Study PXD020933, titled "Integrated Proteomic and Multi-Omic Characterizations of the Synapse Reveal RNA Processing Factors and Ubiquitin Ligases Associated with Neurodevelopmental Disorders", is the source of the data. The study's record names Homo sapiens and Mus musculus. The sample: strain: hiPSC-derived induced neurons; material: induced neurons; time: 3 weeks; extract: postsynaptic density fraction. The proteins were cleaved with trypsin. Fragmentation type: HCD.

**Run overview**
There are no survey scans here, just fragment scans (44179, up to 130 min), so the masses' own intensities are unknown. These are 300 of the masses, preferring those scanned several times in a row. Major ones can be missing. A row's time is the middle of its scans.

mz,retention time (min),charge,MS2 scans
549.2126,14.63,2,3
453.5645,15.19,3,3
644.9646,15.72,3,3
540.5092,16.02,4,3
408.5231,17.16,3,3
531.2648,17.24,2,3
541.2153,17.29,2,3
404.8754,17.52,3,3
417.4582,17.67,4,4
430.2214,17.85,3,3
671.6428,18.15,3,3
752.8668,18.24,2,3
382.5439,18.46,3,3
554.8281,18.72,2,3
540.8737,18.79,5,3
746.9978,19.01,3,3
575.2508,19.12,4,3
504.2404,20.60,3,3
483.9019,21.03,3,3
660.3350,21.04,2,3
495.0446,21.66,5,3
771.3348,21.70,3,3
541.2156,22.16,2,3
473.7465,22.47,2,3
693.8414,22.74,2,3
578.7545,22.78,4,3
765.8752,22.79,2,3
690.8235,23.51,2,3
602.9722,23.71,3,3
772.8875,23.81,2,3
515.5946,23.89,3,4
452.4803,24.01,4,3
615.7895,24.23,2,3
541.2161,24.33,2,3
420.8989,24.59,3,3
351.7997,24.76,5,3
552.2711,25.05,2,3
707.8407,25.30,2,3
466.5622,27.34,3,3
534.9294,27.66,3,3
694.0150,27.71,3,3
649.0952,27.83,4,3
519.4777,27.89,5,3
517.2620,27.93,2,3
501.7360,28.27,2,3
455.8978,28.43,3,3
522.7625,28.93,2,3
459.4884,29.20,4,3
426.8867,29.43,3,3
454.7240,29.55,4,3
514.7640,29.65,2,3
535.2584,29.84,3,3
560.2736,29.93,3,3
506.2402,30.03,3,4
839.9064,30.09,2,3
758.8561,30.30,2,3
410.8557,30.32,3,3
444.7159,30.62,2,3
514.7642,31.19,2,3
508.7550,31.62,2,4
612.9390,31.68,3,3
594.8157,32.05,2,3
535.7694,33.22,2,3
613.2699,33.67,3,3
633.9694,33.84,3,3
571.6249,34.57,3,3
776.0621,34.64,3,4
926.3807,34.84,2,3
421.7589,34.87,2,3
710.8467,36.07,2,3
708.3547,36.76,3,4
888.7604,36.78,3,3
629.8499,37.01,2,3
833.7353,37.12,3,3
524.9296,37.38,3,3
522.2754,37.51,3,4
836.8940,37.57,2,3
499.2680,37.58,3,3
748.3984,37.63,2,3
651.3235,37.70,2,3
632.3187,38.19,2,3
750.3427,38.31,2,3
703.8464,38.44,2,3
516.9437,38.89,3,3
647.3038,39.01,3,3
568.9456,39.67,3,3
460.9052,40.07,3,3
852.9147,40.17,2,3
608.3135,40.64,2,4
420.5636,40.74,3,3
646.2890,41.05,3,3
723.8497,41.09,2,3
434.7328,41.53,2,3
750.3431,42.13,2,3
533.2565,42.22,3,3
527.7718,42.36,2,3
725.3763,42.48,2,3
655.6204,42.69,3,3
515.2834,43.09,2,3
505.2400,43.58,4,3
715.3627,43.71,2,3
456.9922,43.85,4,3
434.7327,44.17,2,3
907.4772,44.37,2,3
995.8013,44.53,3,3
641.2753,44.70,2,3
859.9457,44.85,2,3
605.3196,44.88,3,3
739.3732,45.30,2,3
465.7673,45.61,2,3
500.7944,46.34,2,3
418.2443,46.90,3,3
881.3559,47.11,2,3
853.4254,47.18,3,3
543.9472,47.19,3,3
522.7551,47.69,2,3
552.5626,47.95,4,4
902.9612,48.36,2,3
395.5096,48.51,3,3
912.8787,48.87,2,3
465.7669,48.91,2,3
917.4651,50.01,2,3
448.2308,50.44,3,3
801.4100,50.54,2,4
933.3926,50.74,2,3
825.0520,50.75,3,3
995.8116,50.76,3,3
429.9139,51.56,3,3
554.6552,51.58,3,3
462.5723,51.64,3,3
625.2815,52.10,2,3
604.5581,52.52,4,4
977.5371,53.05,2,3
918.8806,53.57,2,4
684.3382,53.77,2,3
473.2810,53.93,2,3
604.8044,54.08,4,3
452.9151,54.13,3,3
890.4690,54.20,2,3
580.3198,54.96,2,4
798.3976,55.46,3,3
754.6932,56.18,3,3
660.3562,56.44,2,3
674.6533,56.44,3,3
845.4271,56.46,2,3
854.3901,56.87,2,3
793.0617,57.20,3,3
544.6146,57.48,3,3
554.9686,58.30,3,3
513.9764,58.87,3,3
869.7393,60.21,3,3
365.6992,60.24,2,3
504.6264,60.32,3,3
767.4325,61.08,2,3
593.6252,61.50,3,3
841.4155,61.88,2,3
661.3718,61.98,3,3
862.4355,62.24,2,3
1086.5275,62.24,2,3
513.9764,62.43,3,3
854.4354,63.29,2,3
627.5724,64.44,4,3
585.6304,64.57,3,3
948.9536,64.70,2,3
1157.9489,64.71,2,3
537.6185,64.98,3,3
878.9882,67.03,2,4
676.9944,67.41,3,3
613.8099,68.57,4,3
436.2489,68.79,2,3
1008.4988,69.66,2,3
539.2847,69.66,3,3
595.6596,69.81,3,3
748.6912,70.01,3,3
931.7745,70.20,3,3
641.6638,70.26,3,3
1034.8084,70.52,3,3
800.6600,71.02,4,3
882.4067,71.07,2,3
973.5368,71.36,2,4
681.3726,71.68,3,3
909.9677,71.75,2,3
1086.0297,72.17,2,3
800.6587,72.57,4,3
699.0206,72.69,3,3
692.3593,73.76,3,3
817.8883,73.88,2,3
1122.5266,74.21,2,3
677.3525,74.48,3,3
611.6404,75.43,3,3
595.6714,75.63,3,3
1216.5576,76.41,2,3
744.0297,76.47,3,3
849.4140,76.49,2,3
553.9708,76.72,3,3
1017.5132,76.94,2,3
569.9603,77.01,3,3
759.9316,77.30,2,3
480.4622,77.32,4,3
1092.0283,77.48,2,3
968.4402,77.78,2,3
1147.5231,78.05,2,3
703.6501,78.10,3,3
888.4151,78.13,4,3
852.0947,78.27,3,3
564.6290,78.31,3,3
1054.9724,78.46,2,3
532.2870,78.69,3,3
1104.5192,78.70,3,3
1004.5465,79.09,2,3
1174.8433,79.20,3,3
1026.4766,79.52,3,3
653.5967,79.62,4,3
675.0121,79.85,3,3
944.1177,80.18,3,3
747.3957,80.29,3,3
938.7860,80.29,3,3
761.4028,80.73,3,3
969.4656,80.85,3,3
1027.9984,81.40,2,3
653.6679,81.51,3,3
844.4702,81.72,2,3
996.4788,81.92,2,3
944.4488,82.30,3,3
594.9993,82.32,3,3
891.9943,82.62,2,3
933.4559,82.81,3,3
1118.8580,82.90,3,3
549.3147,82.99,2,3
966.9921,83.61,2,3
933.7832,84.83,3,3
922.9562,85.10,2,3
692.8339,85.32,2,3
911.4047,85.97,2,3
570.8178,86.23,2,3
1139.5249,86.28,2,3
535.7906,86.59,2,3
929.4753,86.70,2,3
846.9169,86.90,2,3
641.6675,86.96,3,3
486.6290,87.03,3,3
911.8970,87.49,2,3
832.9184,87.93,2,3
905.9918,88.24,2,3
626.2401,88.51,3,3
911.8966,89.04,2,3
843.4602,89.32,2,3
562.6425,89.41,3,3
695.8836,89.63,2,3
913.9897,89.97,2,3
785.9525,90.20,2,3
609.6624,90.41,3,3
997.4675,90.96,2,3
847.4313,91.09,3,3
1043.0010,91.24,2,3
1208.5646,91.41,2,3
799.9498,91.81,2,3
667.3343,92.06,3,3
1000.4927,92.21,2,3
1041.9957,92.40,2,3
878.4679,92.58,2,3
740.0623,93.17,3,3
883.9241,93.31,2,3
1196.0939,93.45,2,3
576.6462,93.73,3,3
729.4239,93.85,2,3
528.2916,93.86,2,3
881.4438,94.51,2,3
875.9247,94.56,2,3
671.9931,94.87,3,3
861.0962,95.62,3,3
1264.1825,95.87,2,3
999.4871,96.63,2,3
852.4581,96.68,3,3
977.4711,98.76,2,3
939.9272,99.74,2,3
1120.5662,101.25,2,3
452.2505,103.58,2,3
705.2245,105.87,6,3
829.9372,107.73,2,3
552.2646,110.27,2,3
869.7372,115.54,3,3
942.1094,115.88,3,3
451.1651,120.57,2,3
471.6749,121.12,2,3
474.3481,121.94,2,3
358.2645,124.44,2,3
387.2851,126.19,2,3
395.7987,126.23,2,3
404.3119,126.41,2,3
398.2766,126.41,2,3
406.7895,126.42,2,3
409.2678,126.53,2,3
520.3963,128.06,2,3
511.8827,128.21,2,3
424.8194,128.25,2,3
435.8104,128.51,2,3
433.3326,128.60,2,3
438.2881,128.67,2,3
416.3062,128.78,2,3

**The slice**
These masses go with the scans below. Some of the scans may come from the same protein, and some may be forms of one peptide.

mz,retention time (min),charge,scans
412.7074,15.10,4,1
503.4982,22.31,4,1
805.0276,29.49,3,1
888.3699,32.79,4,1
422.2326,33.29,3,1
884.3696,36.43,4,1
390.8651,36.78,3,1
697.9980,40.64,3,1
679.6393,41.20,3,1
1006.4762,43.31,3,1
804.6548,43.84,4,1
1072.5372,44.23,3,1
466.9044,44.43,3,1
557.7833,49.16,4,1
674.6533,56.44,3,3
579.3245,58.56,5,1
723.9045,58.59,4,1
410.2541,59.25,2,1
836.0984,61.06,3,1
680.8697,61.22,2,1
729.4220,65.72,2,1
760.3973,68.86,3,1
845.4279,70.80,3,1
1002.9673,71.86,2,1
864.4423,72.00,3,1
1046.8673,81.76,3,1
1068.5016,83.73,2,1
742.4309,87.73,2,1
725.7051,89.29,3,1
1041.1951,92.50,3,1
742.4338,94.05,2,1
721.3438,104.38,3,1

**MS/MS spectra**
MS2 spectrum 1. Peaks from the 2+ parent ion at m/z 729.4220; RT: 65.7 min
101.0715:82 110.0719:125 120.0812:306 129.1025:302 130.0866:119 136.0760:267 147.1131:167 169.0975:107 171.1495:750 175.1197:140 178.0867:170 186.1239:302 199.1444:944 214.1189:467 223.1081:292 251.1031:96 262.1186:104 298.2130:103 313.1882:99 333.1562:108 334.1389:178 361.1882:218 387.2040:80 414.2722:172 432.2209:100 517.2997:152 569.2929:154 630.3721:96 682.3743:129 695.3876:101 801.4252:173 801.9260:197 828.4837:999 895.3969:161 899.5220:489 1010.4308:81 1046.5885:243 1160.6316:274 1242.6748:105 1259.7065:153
Ranked matches:
1. VVVNFAPTIQEIK (prob. 99%)
Source protein: Neuronal growth regulator 1 (NEGR1, Q7Z3B1)
Peak labels:
imm. Q 101.0715
imm. F 120.0812
y1-H2O 129.1025
y1-NH3 130.0866
y1 147.1131
int(AP) 169.0975
a2 171.1495
int(VN-CO) 186.1239
b2 199.1444
int(VN) 214.1189
int(NF) 262.1186
b3 298.2130
int(VVN) 313.1882
int(NFA) 333.1562
int(VNF) 361.1882
y4 517.2997
int(PTIQE) 569.2929
int(PTIQEI) 682.3743
y7 828.4837
y8 899.5220
y9 1046.5885
y10 1160.6316
y11-NH3 1242.6748
y11 1259.7065

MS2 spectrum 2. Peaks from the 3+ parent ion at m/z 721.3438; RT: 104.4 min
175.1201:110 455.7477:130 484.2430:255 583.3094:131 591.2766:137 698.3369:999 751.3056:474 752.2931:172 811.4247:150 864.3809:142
Ranked matches:
1. [Delta:H(2)C(2)]-ISAEGVDIVLDC[Carbamidomethyl]LC[Carbamidomethyl]GDNTGK (prob. 40%)
Source protein: Synaptic vesicle membrane protein VAT-1 homolog-like (VAT1L, Q9HCJ6), if the peptide is right
Peak labels:
b5 484.2430
b6 583.3094
y6 591.2766
b7 698.3369
y7 751.3056
b8 811.4247
y8 864.3809

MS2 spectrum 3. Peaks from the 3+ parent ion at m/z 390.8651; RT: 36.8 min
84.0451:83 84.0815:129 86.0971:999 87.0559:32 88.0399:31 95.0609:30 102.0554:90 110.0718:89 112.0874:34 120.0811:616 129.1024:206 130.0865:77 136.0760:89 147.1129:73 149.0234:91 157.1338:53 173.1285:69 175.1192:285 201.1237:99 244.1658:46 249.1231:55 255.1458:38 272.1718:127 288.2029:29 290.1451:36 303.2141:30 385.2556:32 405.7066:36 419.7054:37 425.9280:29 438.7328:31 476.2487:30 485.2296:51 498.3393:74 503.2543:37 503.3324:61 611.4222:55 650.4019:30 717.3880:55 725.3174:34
Ranked matches:
1. FEEDFISKR (prob. 95%)
Source protein: Sorting nexin-18 (SNX18, Q96RF0)
Peak labels:
imm. E-H2O 84.0451
imm. K-NH3 84.0815
imm. L/I 86.0971
imm. D 88.0399
imm. E 102.0554
imm. R-NH3 112.0874
imm. F 120.0811
int(IS-CO) 173.1285
y1 175.1192
int(IS) 201.1237
a2 249.1231
y2 303.2141
y7-H2O²⁺ 438.7328
y8-H2O²⁺ 503.2543
y4 503.3324
y5 650.4019

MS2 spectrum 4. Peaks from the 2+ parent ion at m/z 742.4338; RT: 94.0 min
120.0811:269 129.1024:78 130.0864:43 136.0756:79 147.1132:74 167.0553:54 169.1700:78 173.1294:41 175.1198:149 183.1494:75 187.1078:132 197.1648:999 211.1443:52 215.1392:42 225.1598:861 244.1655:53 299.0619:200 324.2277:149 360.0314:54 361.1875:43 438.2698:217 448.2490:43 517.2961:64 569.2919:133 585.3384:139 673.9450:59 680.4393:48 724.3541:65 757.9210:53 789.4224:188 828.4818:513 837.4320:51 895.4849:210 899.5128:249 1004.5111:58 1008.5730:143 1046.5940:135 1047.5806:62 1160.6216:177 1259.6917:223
Compared with scan 1, this peptide measures about 26.02 Da heavier. Shared peaks include that scan's y1, y4, y7, y8, y9, y10 and y11. Shifted by that mass: scan 1's b3 to 324.2277.
Ranked matches:
1. [Delta:H(2)C(2)]-VVVNFAPTIQEIK (prob. 85%)
Source protein: Neuronal growth regulator 1 (NEGR1, Q7Z3B1)
Peak labels:
imm. F 120.0811
y1-H2O 129.1024
y1-NH3 130.0864
y1 147.1132
a2 197.1648
int(TI) 215.1392
b2 225.1598
b3 324.2277
int(VNF) 361.1875
b4 438.2698
y4 517.2961
int(PTIQE) 569.2919
b5 585.3384
y7 828.4818
y8 899.5128
y9 1046.5940
y10 1160.6216
y11 1259.6917

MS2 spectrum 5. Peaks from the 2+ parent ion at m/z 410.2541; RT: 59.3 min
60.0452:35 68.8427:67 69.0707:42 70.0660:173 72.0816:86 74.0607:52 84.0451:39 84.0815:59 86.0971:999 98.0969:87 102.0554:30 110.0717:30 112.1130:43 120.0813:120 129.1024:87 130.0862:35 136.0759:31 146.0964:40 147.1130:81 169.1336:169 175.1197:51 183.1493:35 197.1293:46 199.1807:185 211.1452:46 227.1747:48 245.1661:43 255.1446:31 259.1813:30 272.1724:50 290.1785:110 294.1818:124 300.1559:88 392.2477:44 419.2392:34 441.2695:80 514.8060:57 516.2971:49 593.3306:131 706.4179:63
Ranked matches:
1. ILDAIFK (prob. 95%)
Source protein: Plexin-A4 (PLXNA4, Q9HCM2)
Peak labels:
imm. K-NH3 84.0815
imm. L/I 86.0971
imm. F 120.0813
y1-H2O 129.1024
y1-NH3 130.0862
y1 147.1130
a2 199.1807
b2 227.1747
y2 294.1818
int(LDA) 300.1559
y5 593.3306
y6 706.4179

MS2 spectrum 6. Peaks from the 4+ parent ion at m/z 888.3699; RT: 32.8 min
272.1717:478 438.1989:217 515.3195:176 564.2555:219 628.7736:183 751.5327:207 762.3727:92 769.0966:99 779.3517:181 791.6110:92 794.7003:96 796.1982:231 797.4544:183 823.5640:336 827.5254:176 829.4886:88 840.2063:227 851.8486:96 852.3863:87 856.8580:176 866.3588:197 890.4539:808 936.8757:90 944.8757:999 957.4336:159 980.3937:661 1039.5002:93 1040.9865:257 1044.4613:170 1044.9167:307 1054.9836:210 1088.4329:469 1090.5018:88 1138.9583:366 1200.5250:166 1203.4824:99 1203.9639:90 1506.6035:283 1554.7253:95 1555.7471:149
Ranked matches:
1. TPTPLM[Oxidation]ANDSTETSEAGEEEEDHEGDSENKER (prob. 90%)
Source protein: Synaptic vesicle membrane protein VAT-1 homolog-like (VAT1L, Q9HCJ6)
Peak labels:
y6 762.3727
y14²⁺ 851.8486
y16²⁺ 944.8757
b9 957.4336
y17²⁺ 980.3937
b10 1044.4613
y18²⁺ 1044.9167
y19²⁺ 1088.4329
y20²⁺ 1138.9583
y10 1200.5250
y21²⁺ 1203.4824

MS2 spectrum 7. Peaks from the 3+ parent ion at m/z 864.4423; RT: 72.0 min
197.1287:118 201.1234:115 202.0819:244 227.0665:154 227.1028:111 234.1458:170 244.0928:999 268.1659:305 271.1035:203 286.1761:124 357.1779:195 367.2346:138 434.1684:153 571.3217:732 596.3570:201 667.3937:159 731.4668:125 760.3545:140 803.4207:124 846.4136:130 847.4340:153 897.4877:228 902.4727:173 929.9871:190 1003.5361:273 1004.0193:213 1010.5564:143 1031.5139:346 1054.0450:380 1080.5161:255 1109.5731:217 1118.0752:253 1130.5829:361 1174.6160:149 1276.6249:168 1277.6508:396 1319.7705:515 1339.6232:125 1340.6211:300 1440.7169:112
Ranked matches:
1. DQLQTFSEEH[Carbamidomethyl]PVLLTEAPLNPR (prob. 35%)
Source protein: Alpha-centractin (ACTR1A, P61163), if the peptide is right
Peak labels:
int(PV) 197.1287
b2-NH3 227.0665
b2 244.0928
b3 357.1779
y5 596.3570
y6 667.3937
y8 897.4877
y16²⁺ 929.9871
y9 1010.5564
y18²⁺ 1054.0450
y19-NH3²⁺ 1109.5731
y19²⁺ 1118.0752
y20²⁺ 1174.6160
y12 1319.7705

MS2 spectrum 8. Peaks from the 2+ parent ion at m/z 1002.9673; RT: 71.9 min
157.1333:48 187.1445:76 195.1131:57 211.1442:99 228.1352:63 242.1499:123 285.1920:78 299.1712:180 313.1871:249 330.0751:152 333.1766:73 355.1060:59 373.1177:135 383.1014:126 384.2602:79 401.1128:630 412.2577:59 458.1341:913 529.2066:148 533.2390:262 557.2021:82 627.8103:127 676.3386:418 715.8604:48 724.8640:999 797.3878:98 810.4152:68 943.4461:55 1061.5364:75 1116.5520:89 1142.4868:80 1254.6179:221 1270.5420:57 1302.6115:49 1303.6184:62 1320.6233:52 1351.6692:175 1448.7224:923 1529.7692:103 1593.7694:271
Ranked matches:
1. C[Pyro-carbamidomethyl]EGAGVPPPAFEWYKGEK (prob. 40%)
Source protein: Neuronal growth regulator 1 (NEGR1, Q7Z3B1), if the peptide is right
Peak labels:
int(PP) 195.1131
int(AGV) 228.1352
b3 330.0751
y3 333.1766
a4 373.1177
b4-H2O 383.1014
b4 401.1128
b5 458.1341
a6 529.2066
b6 557.2021
y10²⁺ 627.8103
y11²⁺ 676.3386
y12-H2O²⁺ 715.8604
y12²⁺ 724.8640
y6 810.4152
y10 1254.6179
y11 1351.6692
y12 1448.7224
y13-H2O 1529.7692

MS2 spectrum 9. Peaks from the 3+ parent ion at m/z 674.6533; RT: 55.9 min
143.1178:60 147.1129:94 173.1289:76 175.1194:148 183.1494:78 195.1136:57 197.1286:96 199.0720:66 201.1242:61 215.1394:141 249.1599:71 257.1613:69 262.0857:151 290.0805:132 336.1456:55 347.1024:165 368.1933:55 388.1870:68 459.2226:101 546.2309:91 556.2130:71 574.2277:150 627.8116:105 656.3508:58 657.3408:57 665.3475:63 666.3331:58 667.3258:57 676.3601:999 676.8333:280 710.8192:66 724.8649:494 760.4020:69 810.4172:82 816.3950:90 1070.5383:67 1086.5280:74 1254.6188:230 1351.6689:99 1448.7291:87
Ranked matches:
1. C[Carbamidomethyl]EGAGVPPPAFEWYKGEK (prob. 90%)
Source protein: Neuronal growth regulator 1 (NEGR1, Q7Z3B1)
Peak labels:
y1 147.1129
a2 262.0857
b2 290.0805
b3 347.1024
a6 546.2309
b6 574.2277
y10²⁺ 627.8116
y12²⁺ 724.8649
y6 810.4172
y8 1086.5280
y10 1254.6188
y11 1351.6689
y12 1448.7291

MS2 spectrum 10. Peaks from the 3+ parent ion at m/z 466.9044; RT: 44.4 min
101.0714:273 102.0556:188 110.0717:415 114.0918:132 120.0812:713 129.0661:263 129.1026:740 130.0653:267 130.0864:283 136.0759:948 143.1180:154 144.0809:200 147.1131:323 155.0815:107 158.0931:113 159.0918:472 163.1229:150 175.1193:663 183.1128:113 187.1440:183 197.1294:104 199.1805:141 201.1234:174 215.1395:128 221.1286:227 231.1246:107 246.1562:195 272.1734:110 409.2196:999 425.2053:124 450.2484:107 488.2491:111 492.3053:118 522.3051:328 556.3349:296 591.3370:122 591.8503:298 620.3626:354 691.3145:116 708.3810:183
Ranked matches:
1. YKHFDWLYAR (prob. 98%)
Source protein: Sorting nexin-18 (SNX18, Q96RF0)
Peak labels:
imm. H 110.0717
imm. F 120.0812
imm. Y 136.0759
y1-NH3 158.0931
imm. W 159.0918
y1 175.1193
y2 246.1562
y3 409.2196
y4 522.3051
b5 691.3145
y5 708.3810

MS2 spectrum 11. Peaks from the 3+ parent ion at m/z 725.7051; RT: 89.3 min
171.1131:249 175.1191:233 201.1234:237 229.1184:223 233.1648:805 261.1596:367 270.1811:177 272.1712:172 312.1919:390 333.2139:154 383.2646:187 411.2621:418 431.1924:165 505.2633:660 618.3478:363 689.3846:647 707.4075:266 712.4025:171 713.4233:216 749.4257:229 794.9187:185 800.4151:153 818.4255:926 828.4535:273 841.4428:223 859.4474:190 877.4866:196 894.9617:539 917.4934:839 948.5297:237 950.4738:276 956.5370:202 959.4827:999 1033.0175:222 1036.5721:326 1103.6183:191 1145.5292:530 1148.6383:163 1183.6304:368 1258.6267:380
Ranked matches:
1. TPLVPGFEC[Carbamidomethyl]SGIVEALGDSVK (prob. 99%)
Source protein: Synaptic vesicle membrane protein VAT-1 homolog-like (VAT1L, Q9HCJ6)
Peak labels:
a2 171.1131
int(VE-CO) 201.1234
int(VE) 229.1184
int(GIV) 270.1811
b3 312.1919
y3 333.2139
a4 383.2646
b4 411.2621
int(PGFE) 431.1924
y5 505.2633
y6 618.3478
y7 689.3846
b7 712.4025
y8-H2O 800.4151
y8 818.4255
b8 841.4428
y9 917.4934
b11 1145.5292
b12 1258.6267

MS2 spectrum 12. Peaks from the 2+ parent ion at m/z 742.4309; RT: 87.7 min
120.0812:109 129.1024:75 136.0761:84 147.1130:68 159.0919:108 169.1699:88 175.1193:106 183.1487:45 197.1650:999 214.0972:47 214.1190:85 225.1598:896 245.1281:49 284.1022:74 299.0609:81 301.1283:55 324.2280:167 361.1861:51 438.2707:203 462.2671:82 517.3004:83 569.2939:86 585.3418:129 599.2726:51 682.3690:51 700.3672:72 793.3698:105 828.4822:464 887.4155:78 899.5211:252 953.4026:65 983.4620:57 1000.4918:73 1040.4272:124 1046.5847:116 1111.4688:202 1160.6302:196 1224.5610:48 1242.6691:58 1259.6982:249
The same precursor as scan 4, but 6 min earlier. Recurring here: that scan's b5, y1, y4, y7, y8, y9, y10 and y11.
Ranked matches:
1. [Delta:H(2)C(2)]-VVVNFAPTIQEIK (prob. 85%)
Source protein: Neuronal growth regulator 1 (NEGR1, Q7Z3B1)
Peak labels:
imm. F 120.0812
y1-H2O 129.1024
y1 147.1130
a2 197.1650
int(VN) 214.1190
b2 225.1598
b3 324.2280
int(VNF) 361.1861
b4 438.2707
y4 517.3004
int(PTIQE) 569.2939
b5 585.3418
y7 828.4822
y8 899.5211
y9 1046.5847
y10 1160.6302
y11-NH3 1242.6691
y11 1259.6982

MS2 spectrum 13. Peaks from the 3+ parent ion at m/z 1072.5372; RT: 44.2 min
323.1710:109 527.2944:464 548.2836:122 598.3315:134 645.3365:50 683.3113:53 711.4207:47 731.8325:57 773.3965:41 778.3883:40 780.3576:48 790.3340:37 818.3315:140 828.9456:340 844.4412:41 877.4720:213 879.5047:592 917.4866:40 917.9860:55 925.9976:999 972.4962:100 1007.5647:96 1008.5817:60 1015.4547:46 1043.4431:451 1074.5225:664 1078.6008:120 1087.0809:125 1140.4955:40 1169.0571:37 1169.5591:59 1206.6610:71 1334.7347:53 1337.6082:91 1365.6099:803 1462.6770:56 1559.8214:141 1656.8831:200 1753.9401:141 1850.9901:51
Ranked matches:
1. YSEATEHPGAPPQPPPPQQQAQPALAPPSAR (prob. 99%)
Source protein: Microtubule-associated protein 6 (MAP6, Q96JE9)
Peak labels:
int(PPQ) 323.1710
y5 527.2944
int(PPPQQ) 548.2836
y6 598.3315
int(PPPPQQ) 645.3365
b13²⁺ 683.3113
y7 711.4207
b14²⁺ 731.8325
b15²⁺ 780.3576
a7 790.3340
b7 818.3315
y16²⁺ 828.9456
y17²⁺ 877.4720
y9 879.5047
y18-NH3²⁺ 917.4866
y18-NH3²⁺ M+1 917.9860
y18²⁺ 925.9976
y10 1007.5647
a10 1015.4547
b10 1043.4431
y11 1078.6008
y21²⁺ 1087.0809
b11 1140.4955
b22²⁺ 1169.0571
b22²⁺ M+1 1169.5591
y12 1206.6610
a13 1337.6082
b13 1365.6099
y15 1559.8214
y16 1656.8831
y17 1753.9401
y18 1850.9901

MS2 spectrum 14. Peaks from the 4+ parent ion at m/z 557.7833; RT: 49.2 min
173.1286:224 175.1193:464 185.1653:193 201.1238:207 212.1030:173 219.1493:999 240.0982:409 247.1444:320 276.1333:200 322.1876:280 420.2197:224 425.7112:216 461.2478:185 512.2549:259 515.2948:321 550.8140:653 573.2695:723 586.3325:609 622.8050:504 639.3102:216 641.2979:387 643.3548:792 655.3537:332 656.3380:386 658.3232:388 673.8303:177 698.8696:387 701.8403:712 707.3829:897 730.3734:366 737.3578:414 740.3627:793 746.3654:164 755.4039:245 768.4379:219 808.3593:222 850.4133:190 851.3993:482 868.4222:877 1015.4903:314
Ranked matches:
1. QIREEVASAVSSSYRNEFR (prob. 99%)
Source protein: Microtubule-associated protein 6 (MAP6, Q96JE9)
Peak labels:
y1 175.1193
y2 322.1876
y9²⁺ 573.2695
y10²⁺ 622.8050
b5-NH3 639.3102
b5 656.3380
y11²⁺ 658.3232
y12²⁺ 701.8403
y13²⁺ 737.3578
b6 755.4039

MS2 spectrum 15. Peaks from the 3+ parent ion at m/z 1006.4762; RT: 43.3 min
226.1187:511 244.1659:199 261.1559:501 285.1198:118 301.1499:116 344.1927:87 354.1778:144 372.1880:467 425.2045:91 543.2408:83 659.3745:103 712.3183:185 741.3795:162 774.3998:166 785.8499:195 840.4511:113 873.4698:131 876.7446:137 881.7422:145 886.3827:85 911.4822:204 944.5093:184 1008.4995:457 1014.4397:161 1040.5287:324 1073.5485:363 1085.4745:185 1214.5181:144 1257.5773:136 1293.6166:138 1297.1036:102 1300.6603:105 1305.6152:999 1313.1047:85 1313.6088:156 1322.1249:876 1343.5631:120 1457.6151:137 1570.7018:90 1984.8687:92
Ranked matches:
1. NLGSGSPKPRQKFC[Carbamidomethyl]GM[Oxidation]FC[Carbamidomethyl]PVEGSSENK with an M+3 precursor (prob. 45%)
Source protein: Dihydropyrimidinase-related protein 2 (Dpysl2, A0AAQ4VMY7, Mus musculus), if the peptide is right
Peak labels:
y2 261.1559
a4 344.1927
b4-H2O 354.1778
b4 372.1880
y8²⁺ 425.2045
b8 741.3795
y22²⁺ 1293.6166
b24²⁺ 1313.1047
y23-NH3²⁺ 1313.6088
y23²⁺ 1322.1249
y13 1457.6151

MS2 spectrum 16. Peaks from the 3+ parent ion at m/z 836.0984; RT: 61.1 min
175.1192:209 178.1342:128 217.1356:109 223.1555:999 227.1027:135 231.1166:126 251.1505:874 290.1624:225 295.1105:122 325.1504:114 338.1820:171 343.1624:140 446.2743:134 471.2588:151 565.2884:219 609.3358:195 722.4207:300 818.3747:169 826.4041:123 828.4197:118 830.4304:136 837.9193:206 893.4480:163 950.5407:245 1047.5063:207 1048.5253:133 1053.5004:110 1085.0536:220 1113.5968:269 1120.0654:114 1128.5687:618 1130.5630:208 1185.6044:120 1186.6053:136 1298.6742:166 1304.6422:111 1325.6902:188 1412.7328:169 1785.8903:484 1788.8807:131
Ranked matches:
1. HISPSAKPFENGQYLDIYGITR (prob. 99%)
Source protein: Neuronal growth regulator 1 (NEGR1, Q7Z3B1)
Peak labels:
y1 175.1192
a2 223.1555
b2 251.1505
b3 338.1820
int(SPSA) 343.1624
y4 446.2743
y5 609.3358
y6 722.4207
y15²⁺ 893.4480
y8 950.5407
y19²⁺ 1085.0536
y9 1113.5968
y20-NH3²⁺ 1120.0654
y20²⁺ 1128.5687
y11 1298.6742
y15 1785.8903

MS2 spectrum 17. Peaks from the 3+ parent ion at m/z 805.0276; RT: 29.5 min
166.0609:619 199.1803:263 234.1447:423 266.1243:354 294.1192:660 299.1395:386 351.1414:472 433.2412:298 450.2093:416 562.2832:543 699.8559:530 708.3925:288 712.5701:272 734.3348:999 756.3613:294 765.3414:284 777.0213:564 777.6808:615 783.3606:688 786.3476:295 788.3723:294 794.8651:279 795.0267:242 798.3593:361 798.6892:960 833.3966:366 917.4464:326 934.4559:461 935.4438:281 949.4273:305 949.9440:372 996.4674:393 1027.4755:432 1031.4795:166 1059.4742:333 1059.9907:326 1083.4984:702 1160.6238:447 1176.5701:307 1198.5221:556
Ranked matches: no confident match

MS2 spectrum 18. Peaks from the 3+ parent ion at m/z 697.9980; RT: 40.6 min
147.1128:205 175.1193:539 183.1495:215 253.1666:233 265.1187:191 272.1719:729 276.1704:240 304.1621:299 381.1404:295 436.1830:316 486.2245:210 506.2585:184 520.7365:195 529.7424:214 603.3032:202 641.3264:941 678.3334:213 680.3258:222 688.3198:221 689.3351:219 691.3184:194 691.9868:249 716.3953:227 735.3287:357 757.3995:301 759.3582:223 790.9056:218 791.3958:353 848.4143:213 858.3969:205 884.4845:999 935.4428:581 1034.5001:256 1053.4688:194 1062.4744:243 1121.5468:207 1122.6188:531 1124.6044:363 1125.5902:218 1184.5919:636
Ranked matches:
1. Q[Ammonia-loss]DGPMPKPHSVSLNDTETR (prob. 70%)
Source protein: Vesicle-associated membrane protein-associated protein A (VAPA, Q9P0L0), if the peptide is right
Peak labels:
y1 175.1193
y2 276.1704
b4 381.1404
b9²⁺ 486.2245
y4 506.2585
b10-H2O²⁺ 520.7365
b10²⁺ 529.7424
y12²⁺ 678.3334
y6 735.3287
y14²⁺ 790.9056
y7 848.4143
y8 935.4428
y10 1121.5468

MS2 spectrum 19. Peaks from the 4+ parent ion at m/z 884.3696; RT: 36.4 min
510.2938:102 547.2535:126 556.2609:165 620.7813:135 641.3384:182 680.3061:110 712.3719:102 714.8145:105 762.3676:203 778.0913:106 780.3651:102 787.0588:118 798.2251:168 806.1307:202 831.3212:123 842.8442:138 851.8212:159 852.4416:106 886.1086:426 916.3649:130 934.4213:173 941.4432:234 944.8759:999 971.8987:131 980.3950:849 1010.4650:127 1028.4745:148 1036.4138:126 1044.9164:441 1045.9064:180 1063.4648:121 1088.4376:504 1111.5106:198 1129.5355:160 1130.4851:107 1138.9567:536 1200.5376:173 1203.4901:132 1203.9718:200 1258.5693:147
Relative to scan 6, the neutral mass is about 16.00 Da lighter. Recurring here: scan 6's y6, y10, y16²⁺, y17²⁺, y18²⁺, y19²⁺, y20²⁺ and y21²⁺. Shifted by that mass: that scan's b9 to 941.4432, b10 to 1028.4745.
Ranked matches:
1. TPTPLMANDSTETSEAGEEEEDHEGDSENKER (prob. 95%)
2. PTTPLMANDSTETSEAGEEEEDHEGDSENKER (prob. 5%)
The order of two neighbouring residues is in doubt.
Source protein: Synaptic vesicle membrane protein VAT-1 homolog-like (VAT1L, Q9HCJ6)
Peak labels, taking the likeliest candidate:
b5 510.2938
b6 641.3384
b7 712.3719
y6 762.3676
y14-H2O²⁺ 842.8442
y15²⁺ 916.3649
y8 934.4213
b9 941.4432
y16²⁺ 944.8759
y17-NH3²⁺ 971.8987
y17²⁺ 980.3950
b10-H2O 1010.4650
b10 1028.4745
y18-NH3²⁺ 1036.4138
y18²⁺ 1044.9164
y9 1063.4648
y19²⁺ 1088.4376
b11-H2O 1111.5106
b11 1129.5355
y20²⁺ 1138.9567
y10 1200.5376
y21²⁺ 1203.4901
b12 1258.5693

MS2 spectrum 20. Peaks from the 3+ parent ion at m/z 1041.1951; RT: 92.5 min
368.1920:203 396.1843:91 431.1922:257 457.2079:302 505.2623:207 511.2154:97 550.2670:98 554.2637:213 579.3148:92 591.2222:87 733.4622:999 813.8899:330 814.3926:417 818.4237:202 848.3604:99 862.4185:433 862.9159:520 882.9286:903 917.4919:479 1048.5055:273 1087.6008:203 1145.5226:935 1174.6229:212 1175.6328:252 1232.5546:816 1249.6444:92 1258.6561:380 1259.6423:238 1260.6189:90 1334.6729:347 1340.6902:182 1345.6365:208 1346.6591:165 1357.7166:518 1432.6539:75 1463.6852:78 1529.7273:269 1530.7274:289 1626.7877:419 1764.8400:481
Relative to scan 11, the neutral mass is about 946.47 Da heavier. Shared peaks include scan 11's y5, y8 and y9. Shifted by that mass: that scan's b3 to 1258.6561 (b12 here), b4 to 1357.7166 (b13 here).
Ranked matches:
1. [Gln->pyro-Glu]-QGNIDNPPKTPLVPGFEC[Carbamidomethyl]SGIVEALGDSVK (prob. 90%)
Source protein: Synaptic vesicle membrane protein VAT-1 homolog-like (VAT1L, Q9HCJ6)
Peak labels:
a4 368.1920
b4 396.1843
int(PGFE) 431.1922
int(NIDN) 457.2079
y5 505.2623
b5 511.2154
y12-NH3²⁺ 579.3148
int(PGFEC[Carbamidomethyl]) 591.2222
y8 818.4237
y17²⁺ 882.9286
y9 917.4919
b10 1048.5055
y11 1087.6008
y12 1174.6229
y12 M+1 1175.6328
b12 1258.6561
y13 1334.6729
b13-NH3 1340.6902
b13 1357.7166
y14 1463.6852
y17 1764.8400

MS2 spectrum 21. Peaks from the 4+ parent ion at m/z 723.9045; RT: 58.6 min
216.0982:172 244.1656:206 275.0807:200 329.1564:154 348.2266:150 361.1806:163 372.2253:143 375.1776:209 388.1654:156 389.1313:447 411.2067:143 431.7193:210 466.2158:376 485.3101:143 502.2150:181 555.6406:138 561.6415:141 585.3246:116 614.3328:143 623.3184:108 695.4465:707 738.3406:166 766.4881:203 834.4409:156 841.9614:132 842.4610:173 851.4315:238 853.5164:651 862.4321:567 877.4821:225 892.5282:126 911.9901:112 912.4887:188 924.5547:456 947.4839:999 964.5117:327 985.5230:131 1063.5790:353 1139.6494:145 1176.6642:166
Ranked matches:
1. RGDHPWIPKPVQISAASQASAPILGAPK (prob. 99%)
Source protein: Microtubule-associated protein 6 (MAP6, Q96JE9)
Peak labels:
int(SQ) 216.0982
y2 244.1656
b3 329.1564
y7²⁺ 348.2266
y4 372.2253
b6²⁺ 375.1776
b7²⁺ 431.7193
b4 466.2158
y5 485.3101
b15³⁺ 561.6415
b16³⁺ 585.3246
b17³⁺ 614.3328
y7 695.4465
y8 766.4881
a7 834.4409
b15²⁺ 841.9614
b15²⁺ M+1 842.4610
y9 853.5164
b7 862.4321
b16²⁺ 877.4821
b17-H2O²⁺ 911.9901
b17-NH3²⁺ 912.4887
y10 924.5547
y12 1139.6494

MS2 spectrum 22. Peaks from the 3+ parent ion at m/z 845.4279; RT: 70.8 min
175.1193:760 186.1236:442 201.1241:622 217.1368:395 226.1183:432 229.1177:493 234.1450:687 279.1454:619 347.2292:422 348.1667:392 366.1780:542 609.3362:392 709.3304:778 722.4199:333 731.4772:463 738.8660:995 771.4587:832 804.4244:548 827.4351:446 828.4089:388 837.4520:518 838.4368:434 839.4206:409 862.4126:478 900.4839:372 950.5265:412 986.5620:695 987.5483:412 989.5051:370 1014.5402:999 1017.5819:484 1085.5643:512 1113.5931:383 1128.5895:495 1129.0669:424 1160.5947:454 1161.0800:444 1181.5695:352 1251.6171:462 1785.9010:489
Ranked matches:
1. [Formyl]-HISPSAKPFENGQYLDIYGITR (prob. 35%)
Source protein: Neuronal growth regulator 1 (NEGR1, Q7Z3B1), if the peptide is right
Peak labels:
y1 175.1193
y3-H2O²⁺ 186.1236
b2 279.1454
b3-H2O 348.1667
b3 366.1780
y5 609.3362
y6 722.4199
y7 837.4520
parent-H2O³⁺ 839.4206
y8 950.5265
y9 1113.5931
y15 1785.9010

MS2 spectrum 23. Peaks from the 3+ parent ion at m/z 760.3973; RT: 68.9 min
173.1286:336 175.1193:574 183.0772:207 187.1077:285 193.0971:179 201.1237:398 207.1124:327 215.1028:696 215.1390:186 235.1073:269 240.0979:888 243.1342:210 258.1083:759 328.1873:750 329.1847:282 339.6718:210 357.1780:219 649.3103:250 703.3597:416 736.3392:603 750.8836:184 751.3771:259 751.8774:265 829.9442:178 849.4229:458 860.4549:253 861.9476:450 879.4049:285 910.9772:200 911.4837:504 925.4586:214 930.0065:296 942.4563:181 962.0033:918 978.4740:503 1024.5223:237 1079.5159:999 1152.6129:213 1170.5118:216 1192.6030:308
Ranked matches:
1. [Acetyl]-ASGVTVNDEVIKVFNDM[Oxidation]KVR (prob. 90%)
Source protein: Cofilin-2 (CFL2, Q9Y281)
Peak labels:
y1 175.1193
b2-H2O 183.0772
b3-H2O 240.0979
b3 258.1083
a4 329.1847
b4 357.1780
y14-CH4SO²⁺ 829.9442
y14²⁺ 861.9476
y15²⁺ 911.4837
y7 925.4586
y16-CH4SO²⁺ 930.0065
y16²⁺ 962.0033
y8 1024.5223
y9 1152.6129

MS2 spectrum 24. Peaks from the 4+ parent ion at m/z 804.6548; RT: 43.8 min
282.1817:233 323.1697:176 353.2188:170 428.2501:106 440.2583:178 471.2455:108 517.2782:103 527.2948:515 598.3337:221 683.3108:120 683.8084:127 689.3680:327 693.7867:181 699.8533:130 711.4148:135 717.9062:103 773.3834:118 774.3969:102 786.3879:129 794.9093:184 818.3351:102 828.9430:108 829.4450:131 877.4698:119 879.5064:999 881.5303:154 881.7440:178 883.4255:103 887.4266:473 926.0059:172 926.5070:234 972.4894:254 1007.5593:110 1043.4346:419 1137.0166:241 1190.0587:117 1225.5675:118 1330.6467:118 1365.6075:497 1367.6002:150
The same neutral mass as scan 13, at another charge and at about the same time. The peaks in common include scan 13's y5, y6, y7, y9, y10, y16²⁺, y17²⁺ and y18²⁺.
Ranked matches:
1. YSEATEHPGAPPQPPPPQQQAQPALAPPSAR (prob. 90%)
Source protein: Microtubule-associated protein 6 (MAP6, Q96JE9)
Peak labels:
int(PAL) 282.1817
int(PPQ) 323.1697
int(PALA) 353.2188
y9²⁺ 440.2583
int(PPQPP) 517.2782
y5 527.2948
y6 598.3337
b13²⁺ 683.3108
b13²⁺ M+1 683.8084
y7 711.4148
b7 818.3351
y16²⁺ 828.9430
y16²⁺ M+1 829.4450
y17²⁺ 877.4698
y9 879.5064
y18²⁺ 926.0059
y18²⁺ M+1 926.5070
y10 1007.5593
b10 1043.4346
b13 1365.6075

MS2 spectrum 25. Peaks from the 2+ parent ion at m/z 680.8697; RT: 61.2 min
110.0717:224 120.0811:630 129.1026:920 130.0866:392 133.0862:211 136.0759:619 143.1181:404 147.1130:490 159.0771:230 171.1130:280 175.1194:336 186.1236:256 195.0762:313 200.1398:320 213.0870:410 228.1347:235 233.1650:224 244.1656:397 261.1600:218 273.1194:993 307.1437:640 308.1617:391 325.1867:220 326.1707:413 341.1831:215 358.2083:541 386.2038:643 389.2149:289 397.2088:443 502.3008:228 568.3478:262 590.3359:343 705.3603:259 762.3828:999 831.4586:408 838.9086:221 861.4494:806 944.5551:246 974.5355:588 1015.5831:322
Ranked matches: none found

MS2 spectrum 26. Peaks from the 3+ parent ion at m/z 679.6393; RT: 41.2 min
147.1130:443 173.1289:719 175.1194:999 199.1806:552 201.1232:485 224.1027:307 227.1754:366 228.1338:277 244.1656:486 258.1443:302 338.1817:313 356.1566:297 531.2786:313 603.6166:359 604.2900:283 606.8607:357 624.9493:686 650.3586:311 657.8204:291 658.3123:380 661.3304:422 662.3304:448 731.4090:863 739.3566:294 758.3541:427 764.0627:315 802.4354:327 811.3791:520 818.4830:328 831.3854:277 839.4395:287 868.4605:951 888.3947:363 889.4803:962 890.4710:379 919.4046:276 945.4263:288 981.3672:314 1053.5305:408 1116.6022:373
Ranked matches:
1. YPMEHGIVKDWNDM[Oxidation]ER with an M+1 precursor (prob. 65%)
Source protein: Alpha-centractin (ACTR1A, P61163), if the peptide is right
Peak labels:
y1 175.1194
y15³⁺ 624.9493
y12²⁺ 758.3541
y14²⁺ 888.3947
y7 981.3672

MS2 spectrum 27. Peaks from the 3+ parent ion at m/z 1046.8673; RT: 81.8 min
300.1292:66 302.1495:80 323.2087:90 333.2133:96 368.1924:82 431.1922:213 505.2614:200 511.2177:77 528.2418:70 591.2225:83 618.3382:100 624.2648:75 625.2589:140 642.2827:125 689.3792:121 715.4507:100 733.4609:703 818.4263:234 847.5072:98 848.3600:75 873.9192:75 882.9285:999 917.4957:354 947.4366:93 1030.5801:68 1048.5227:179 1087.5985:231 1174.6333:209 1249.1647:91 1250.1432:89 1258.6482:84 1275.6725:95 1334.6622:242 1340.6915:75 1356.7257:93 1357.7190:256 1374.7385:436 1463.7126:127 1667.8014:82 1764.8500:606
Against scan 20, the neutral mass is about 17.02 Da heavier. Recurring here: scan 20's y8, y9, y11, y12, y13, y14, y17 and y17²⁺. Shifted by that mass: scan 20's b5 to 528.2418, b12 to 1275.6725, b13 to 1374.7385.
Ranked matches:
1. QGNIDNPPKTPLVPGFEC[Carbamidomethyl]SGIVEALGDSVK (prob. 99%)
Source protein: Synaptic vesicle membrane protein VAT-1 homolog-like (VAT1L, Q9HCJ6)
Peak labels:
b3 300.1292
int(PGF) 302.1495
int(PPK) 323.2087
y3 333.2133
int(PGFE) 431.1922
y5 505.2614
b5-NH3 511.2177
b5 528.2418
int(PGFEC[Carbamidomethyl]) 591.2225
b6-NH3 625.2589
b6 642.2827
y7 689.3792
y8 818.4263
y17-H2O²⁺ 873.9192
y17²⁺ 882.9285
y9 917.4957
y10 1030.5801
y11 1087.5985
y12 1174.6333
y24²⁺ 1249.1647
b12-NH3 1258.6482
b12 1275.6725
y13 1334.6622
b13-H2O 1356.7257
b13-NH3 1357.7190
b13 1374.7385
y14 1463.7126
y16 1667.8014
y17 1764.8500

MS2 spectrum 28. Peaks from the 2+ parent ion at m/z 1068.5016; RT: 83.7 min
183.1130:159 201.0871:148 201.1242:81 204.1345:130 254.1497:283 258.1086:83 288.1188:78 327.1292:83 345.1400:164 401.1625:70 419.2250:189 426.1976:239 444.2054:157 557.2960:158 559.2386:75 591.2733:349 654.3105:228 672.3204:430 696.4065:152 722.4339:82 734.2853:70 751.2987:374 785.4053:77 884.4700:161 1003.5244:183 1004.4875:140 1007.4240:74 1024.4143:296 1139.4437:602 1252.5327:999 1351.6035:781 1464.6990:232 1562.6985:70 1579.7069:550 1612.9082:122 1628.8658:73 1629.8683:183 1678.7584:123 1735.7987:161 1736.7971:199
Ranked matches:
1. ISAEGVDIVLDC[Carbamidomethyl]LC[Carbamidomethyl]GDNTGK (prob. 99%)
Source protein: Synaptic vesicle membrane protein VAT-1 homolog-like (VAT1L, Q9HCJ6)
Peak labels:
b2-H2O 183.1130
int(AE) 201.0871
b2 201.1242
y2 204.1345
b3-H2O 254.1497
int(AEG) 258.1086
int(SAE) 288.1188
int(SAEG) 345.1400
y4 419.2250
b6 557.2960
y6 591.2733
b7-H2O 654.3105
b7 672.3204
y7-NH3 734.2853
y7 751.2987
b8 785.4053
b9 884.4700
y9 1024.4143
y10 1139.4437
y11 1252.5327
y12 1351.6035
y13 1464.6990
y14-NH3 1562.6985
y14 1579.7069
y15 1678.7584
y16 1735.7987
y16 M+1 1736.7971

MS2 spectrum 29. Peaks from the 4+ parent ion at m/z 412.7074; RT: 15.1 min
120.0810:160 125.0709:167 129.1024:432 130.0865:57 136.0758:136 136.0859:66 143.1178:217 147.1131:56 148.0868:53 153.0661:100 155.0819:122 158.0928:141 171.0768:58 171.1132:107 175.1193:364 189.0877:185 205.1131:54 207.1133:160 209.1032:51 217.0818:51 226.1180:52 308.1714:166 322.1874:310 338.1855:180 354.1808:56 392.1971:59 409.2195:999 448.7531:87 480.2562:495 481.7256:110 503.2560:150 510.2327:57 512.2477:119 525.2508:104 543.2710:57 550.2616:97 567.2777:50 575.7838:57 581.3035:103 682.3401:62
Ranked matches:
1. VAHSDKPGSTSTASFR (prob. 99%)
Source protein: Vesicle-associated membrane protein-associated protein A (VAPA, Q9P0L0)
Peak labels:
imm. F 120.0810
a2 143.1178
int(PG) 155.0819
y1-NH3 158.0928
int(ST-H2O) 171.0768
b2 171.1132
y1 175.1193
int(ST) 189.0877
y3²⁺ 205.1131
int(AH) 209.1032
b3 308.1714
y2 322.1874
y3-NH3 392.1971
y3 409.2195
y4 480.2562
b5 510.2327
b11-H2O²⁺ 525.2508
b12-H2O²⁺ 575.7838
y5 581.3035

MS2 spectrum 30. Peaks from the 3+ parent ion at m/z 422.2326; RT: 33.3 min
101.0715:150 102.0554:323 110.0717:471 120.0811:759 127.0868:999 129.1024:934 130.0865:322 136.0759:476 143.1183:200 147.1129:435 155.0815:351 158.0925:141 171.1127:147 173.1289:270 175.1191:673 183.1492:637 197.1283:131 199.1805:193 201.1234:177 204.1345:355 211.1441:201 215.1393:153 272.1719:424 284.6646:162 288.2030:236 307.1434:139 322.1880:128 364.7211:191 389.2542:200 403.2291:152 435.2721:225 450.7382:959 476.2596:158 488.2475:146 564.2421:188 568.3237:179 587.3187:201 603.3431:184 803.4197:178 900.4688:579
Ranked matches:
1. GPPLPAENKWR (prob. 99%)
Source protein: Centrosomal protein of 41 kDa (CEP41, Q9BYV8)
Peak labels:
imm. E 102.0554
a2 127.0868
b2 155.0815
y1-NH3 158.0925
y1 175.1191
y7²⁺ 450.7382
y6 803.4197
y7 900.4688

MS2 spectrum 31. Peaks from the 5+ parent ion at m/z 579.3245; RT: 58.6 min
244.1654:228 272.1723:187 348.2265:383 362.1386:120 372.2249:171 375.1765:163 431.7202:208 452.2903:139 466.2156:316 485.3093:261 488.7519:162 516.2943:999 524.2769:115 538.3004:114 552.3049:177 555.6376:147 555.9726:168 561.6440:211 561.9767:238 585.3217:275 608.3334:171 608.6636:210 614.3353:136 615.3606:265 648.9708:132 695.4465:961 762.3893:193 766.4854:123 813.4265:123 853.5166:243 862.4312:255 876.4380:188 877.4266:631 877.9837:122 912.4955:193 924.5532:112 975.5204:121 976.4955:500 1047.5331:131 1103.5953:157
The same neutral mass as scan 21, in a different charge state and at about the same time. Shared peaks include scan 21's y2, y4, y5, y7, y7²⁺, y8, y9 and y10.
Ranked matches:
1. RGDHPWIPKPVQISAASQASAPILGAPK (prob. 90%)
Source protein: Microtubule-associated protein 6 (MAP6, Q96JE9)
Peak labels:
y2 244.1654
y7²⁺ 348.2265
y4 372.2249
b6²⁺ 375.1765
b7²⁺ 431.7202
int(PILGA) 452.2903
b4 466.2156
y5 485.3093
b15³⁺ 561.6440
b15³⁺ M+1 561.9767
b16³⁺ 585.3217
b17³⁺ 614.3353
y7 695.4465
y8 766.4854
y9 853.5166
b7 862.4312
y10 924.5532

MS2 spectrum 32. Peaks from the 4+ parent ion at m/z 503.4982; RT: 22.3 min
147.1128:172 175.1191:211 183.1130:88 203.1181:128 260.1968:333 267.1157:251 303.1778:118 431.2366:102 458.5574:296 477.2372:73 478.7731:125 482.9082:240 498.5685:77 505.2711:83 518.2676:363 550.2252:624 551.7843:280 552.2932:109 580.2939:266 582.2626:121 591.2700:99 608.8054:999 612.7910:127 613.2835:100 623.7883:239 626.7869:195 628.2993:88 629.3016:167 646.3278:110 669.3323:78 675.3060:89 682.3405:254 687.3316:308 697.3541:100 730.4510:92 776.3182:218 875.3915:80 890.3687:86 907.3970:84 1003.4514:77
Ranked matches:
1. ISREEC[Carbamidomethyl]DKYALQSQQR (prob. 99%)
Source protein: 3-ketoacyl-CoA thiolase, mitochondrial (ACAA2, P42765)
Peak labels:
y1 175.1191
b2-H2O 183.1130
y2 303.1778
y3 431.2366
b12³⁺ 498.5685
y4 518.2676
b9-H2O²⁺ 582.2626
b9²⁺ 591.2700
b10²⁺ 626.7869
y5-NH3 629.3016
y5 646.3278
b7 890.3687

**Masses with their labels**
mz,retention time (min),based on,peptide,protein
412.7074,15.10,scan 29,VAHSDKPGSTSTASFR,VAPA
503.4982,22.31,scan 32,ISREEC[Carbamidomethyl]DKYALQSQQR,ACAA2
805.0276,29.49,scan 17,no label,-
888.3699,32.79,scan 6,TPTPLM[Oxidation]ANDSTETSEAGEEEEDHEGDSENKER,VAT1L
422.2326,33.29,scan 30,GPPLPAENKWR,CEP41
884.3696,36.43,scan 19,TPTPLMANDSTETSEAGEEEEDHEGDSENKER,VAT1L
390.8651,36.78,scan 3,FEEDFISKR,SNX18
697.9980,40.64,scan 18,Q[Ammonia-loss]DGPMPKPHSVSLNDTETR (uncertain),"VAPA, if the peptide is right"
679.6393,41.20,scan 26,YPMEHGIVKDWNDM[Oxidation]ER with an M+1 precursor (uncertain),"ACTR1A, if the peptide is right"
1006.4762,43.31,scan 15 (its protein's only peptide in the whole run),NLGSGSPKPRQKFC[Carbamidomethyl]GM[Oxidation]FC[Carbamidomethyl]PVEGSSENK with an M+3 precursor (only a guess),"Dpysl2, if the peptide is right (rests on one peptide)"
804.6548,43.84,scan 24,YSEATEHPGAPPQPPPPQQQAQPALAPPSAR,MAP6
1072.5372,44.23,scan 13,YSEATEHPGAPPQPPPPQQQAQPALAPPSAR,MAP6
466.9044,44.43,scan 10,YKHFDWLYAR,SNX18
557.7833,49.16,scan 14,QIREEVASAVSSSYRNEFR,MAP6
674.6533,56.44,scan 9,C[Carbamidomethyl]EGAGVPPPAFEWYKGEK,NEGR1
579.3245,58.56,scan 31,RGDHPWIPKPVQISAASQASAPILGAPK,MAP6
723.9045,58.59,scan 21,RGDHPWIPKPVQISAASQASAPILGAPK,MAP6
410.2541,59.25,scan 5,ILDAIFK,PLXNA4
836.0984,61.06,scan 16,HISPSAKPFENGQYLDIYGITR,NEGR1
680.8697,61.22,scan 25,no label,-
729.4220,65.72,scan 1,VVVNFAPTIQEIK,NEGR1
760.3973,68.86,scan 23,[Acetyl]-ASGVTVNDEVIKVFNDM[Oxidation]KVR,CFL2
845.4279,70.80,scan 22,[Formyl]-HISPSAKPFENGQYLDIYGITR (only a guess),"NEGR1, if the peptide is right"
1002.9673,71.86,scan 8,C[Pyro-carbamidomethyl]EGAGVPPPAFEWYKGEK (only a guess),"NEGR1, if the peptide is right"
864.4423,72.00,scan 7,DQLQTFSEEH[Carbamidomethyl]PVLLTEAPLNPR (only a guess),"ACTR1A, if the peptide is right"
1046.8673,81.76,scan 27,QGNIDNPPKTPLVPGFEC[Carbamidomethyl]SGIVEALGDSVK,VAT1L
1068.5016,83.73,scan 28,ISAEGVDIVLDC[Carbamidomethyl]LC[Carbamidomethyl]GDNTGK,VAT1L
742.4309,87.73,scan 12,[Delta:H(2)C(2)]-VVVNFAPTIQEIK,NEGR1
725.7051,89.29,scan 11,TPLVPGFEC[Carbamidomethyl]SGIVEALGDSVK,VAT1L
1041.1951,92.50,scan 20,[Gln->pyro-Glu]-QGNIDNPPKTPLVPGFEC[Carbamidomethyl]SGIVEALGDSVK,VAT1L
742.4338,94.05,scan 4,[Delta:H(2)C(2)]-VVVNFAPTIQEIK,NEGR1
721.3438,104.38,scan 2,[Delta:H(2)C(2)]-ISAEGVDIVLDC[Carbamidomethyl]LC[Carbamidomethyl]GDNTGK (only a guess),"VAT1L, if the peptide is right"

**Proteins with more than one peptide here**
- Scans 1, 4, 9, 12 and 16: 3 peptides of Neuronal growth regulator 1 (NEGR1, Q7Z3B1). These scans cover residues 174-195, 219-231 and 245-262 of its 354 residues. Scans 8 and 22 may belong here too.
- Scans 3 and 10: 2 peptides of Sorting nexin-18 (SNX18, Q96RF0). These scans cover residues 313-322 and 344-352 of its 628 residues.
- Scans 6, 11, 19, 20, 27 and 28: 4 peptides of Synaptic vesicle membrane protein VAT-1 homolog-like (VAT1L, Q9HCJ6). These scans cover residues 89-118, 242-261 and 383-414 of its 419 residues. Scan 2 may belong here too.
- Scans 13, 14, 21, 24 and 31: 3 peptides of Microtubule-associated protein 6 (MAP6, Q96JE9). These scans cover residues 33-63, 168-195 and 288-306 of its 813 residues.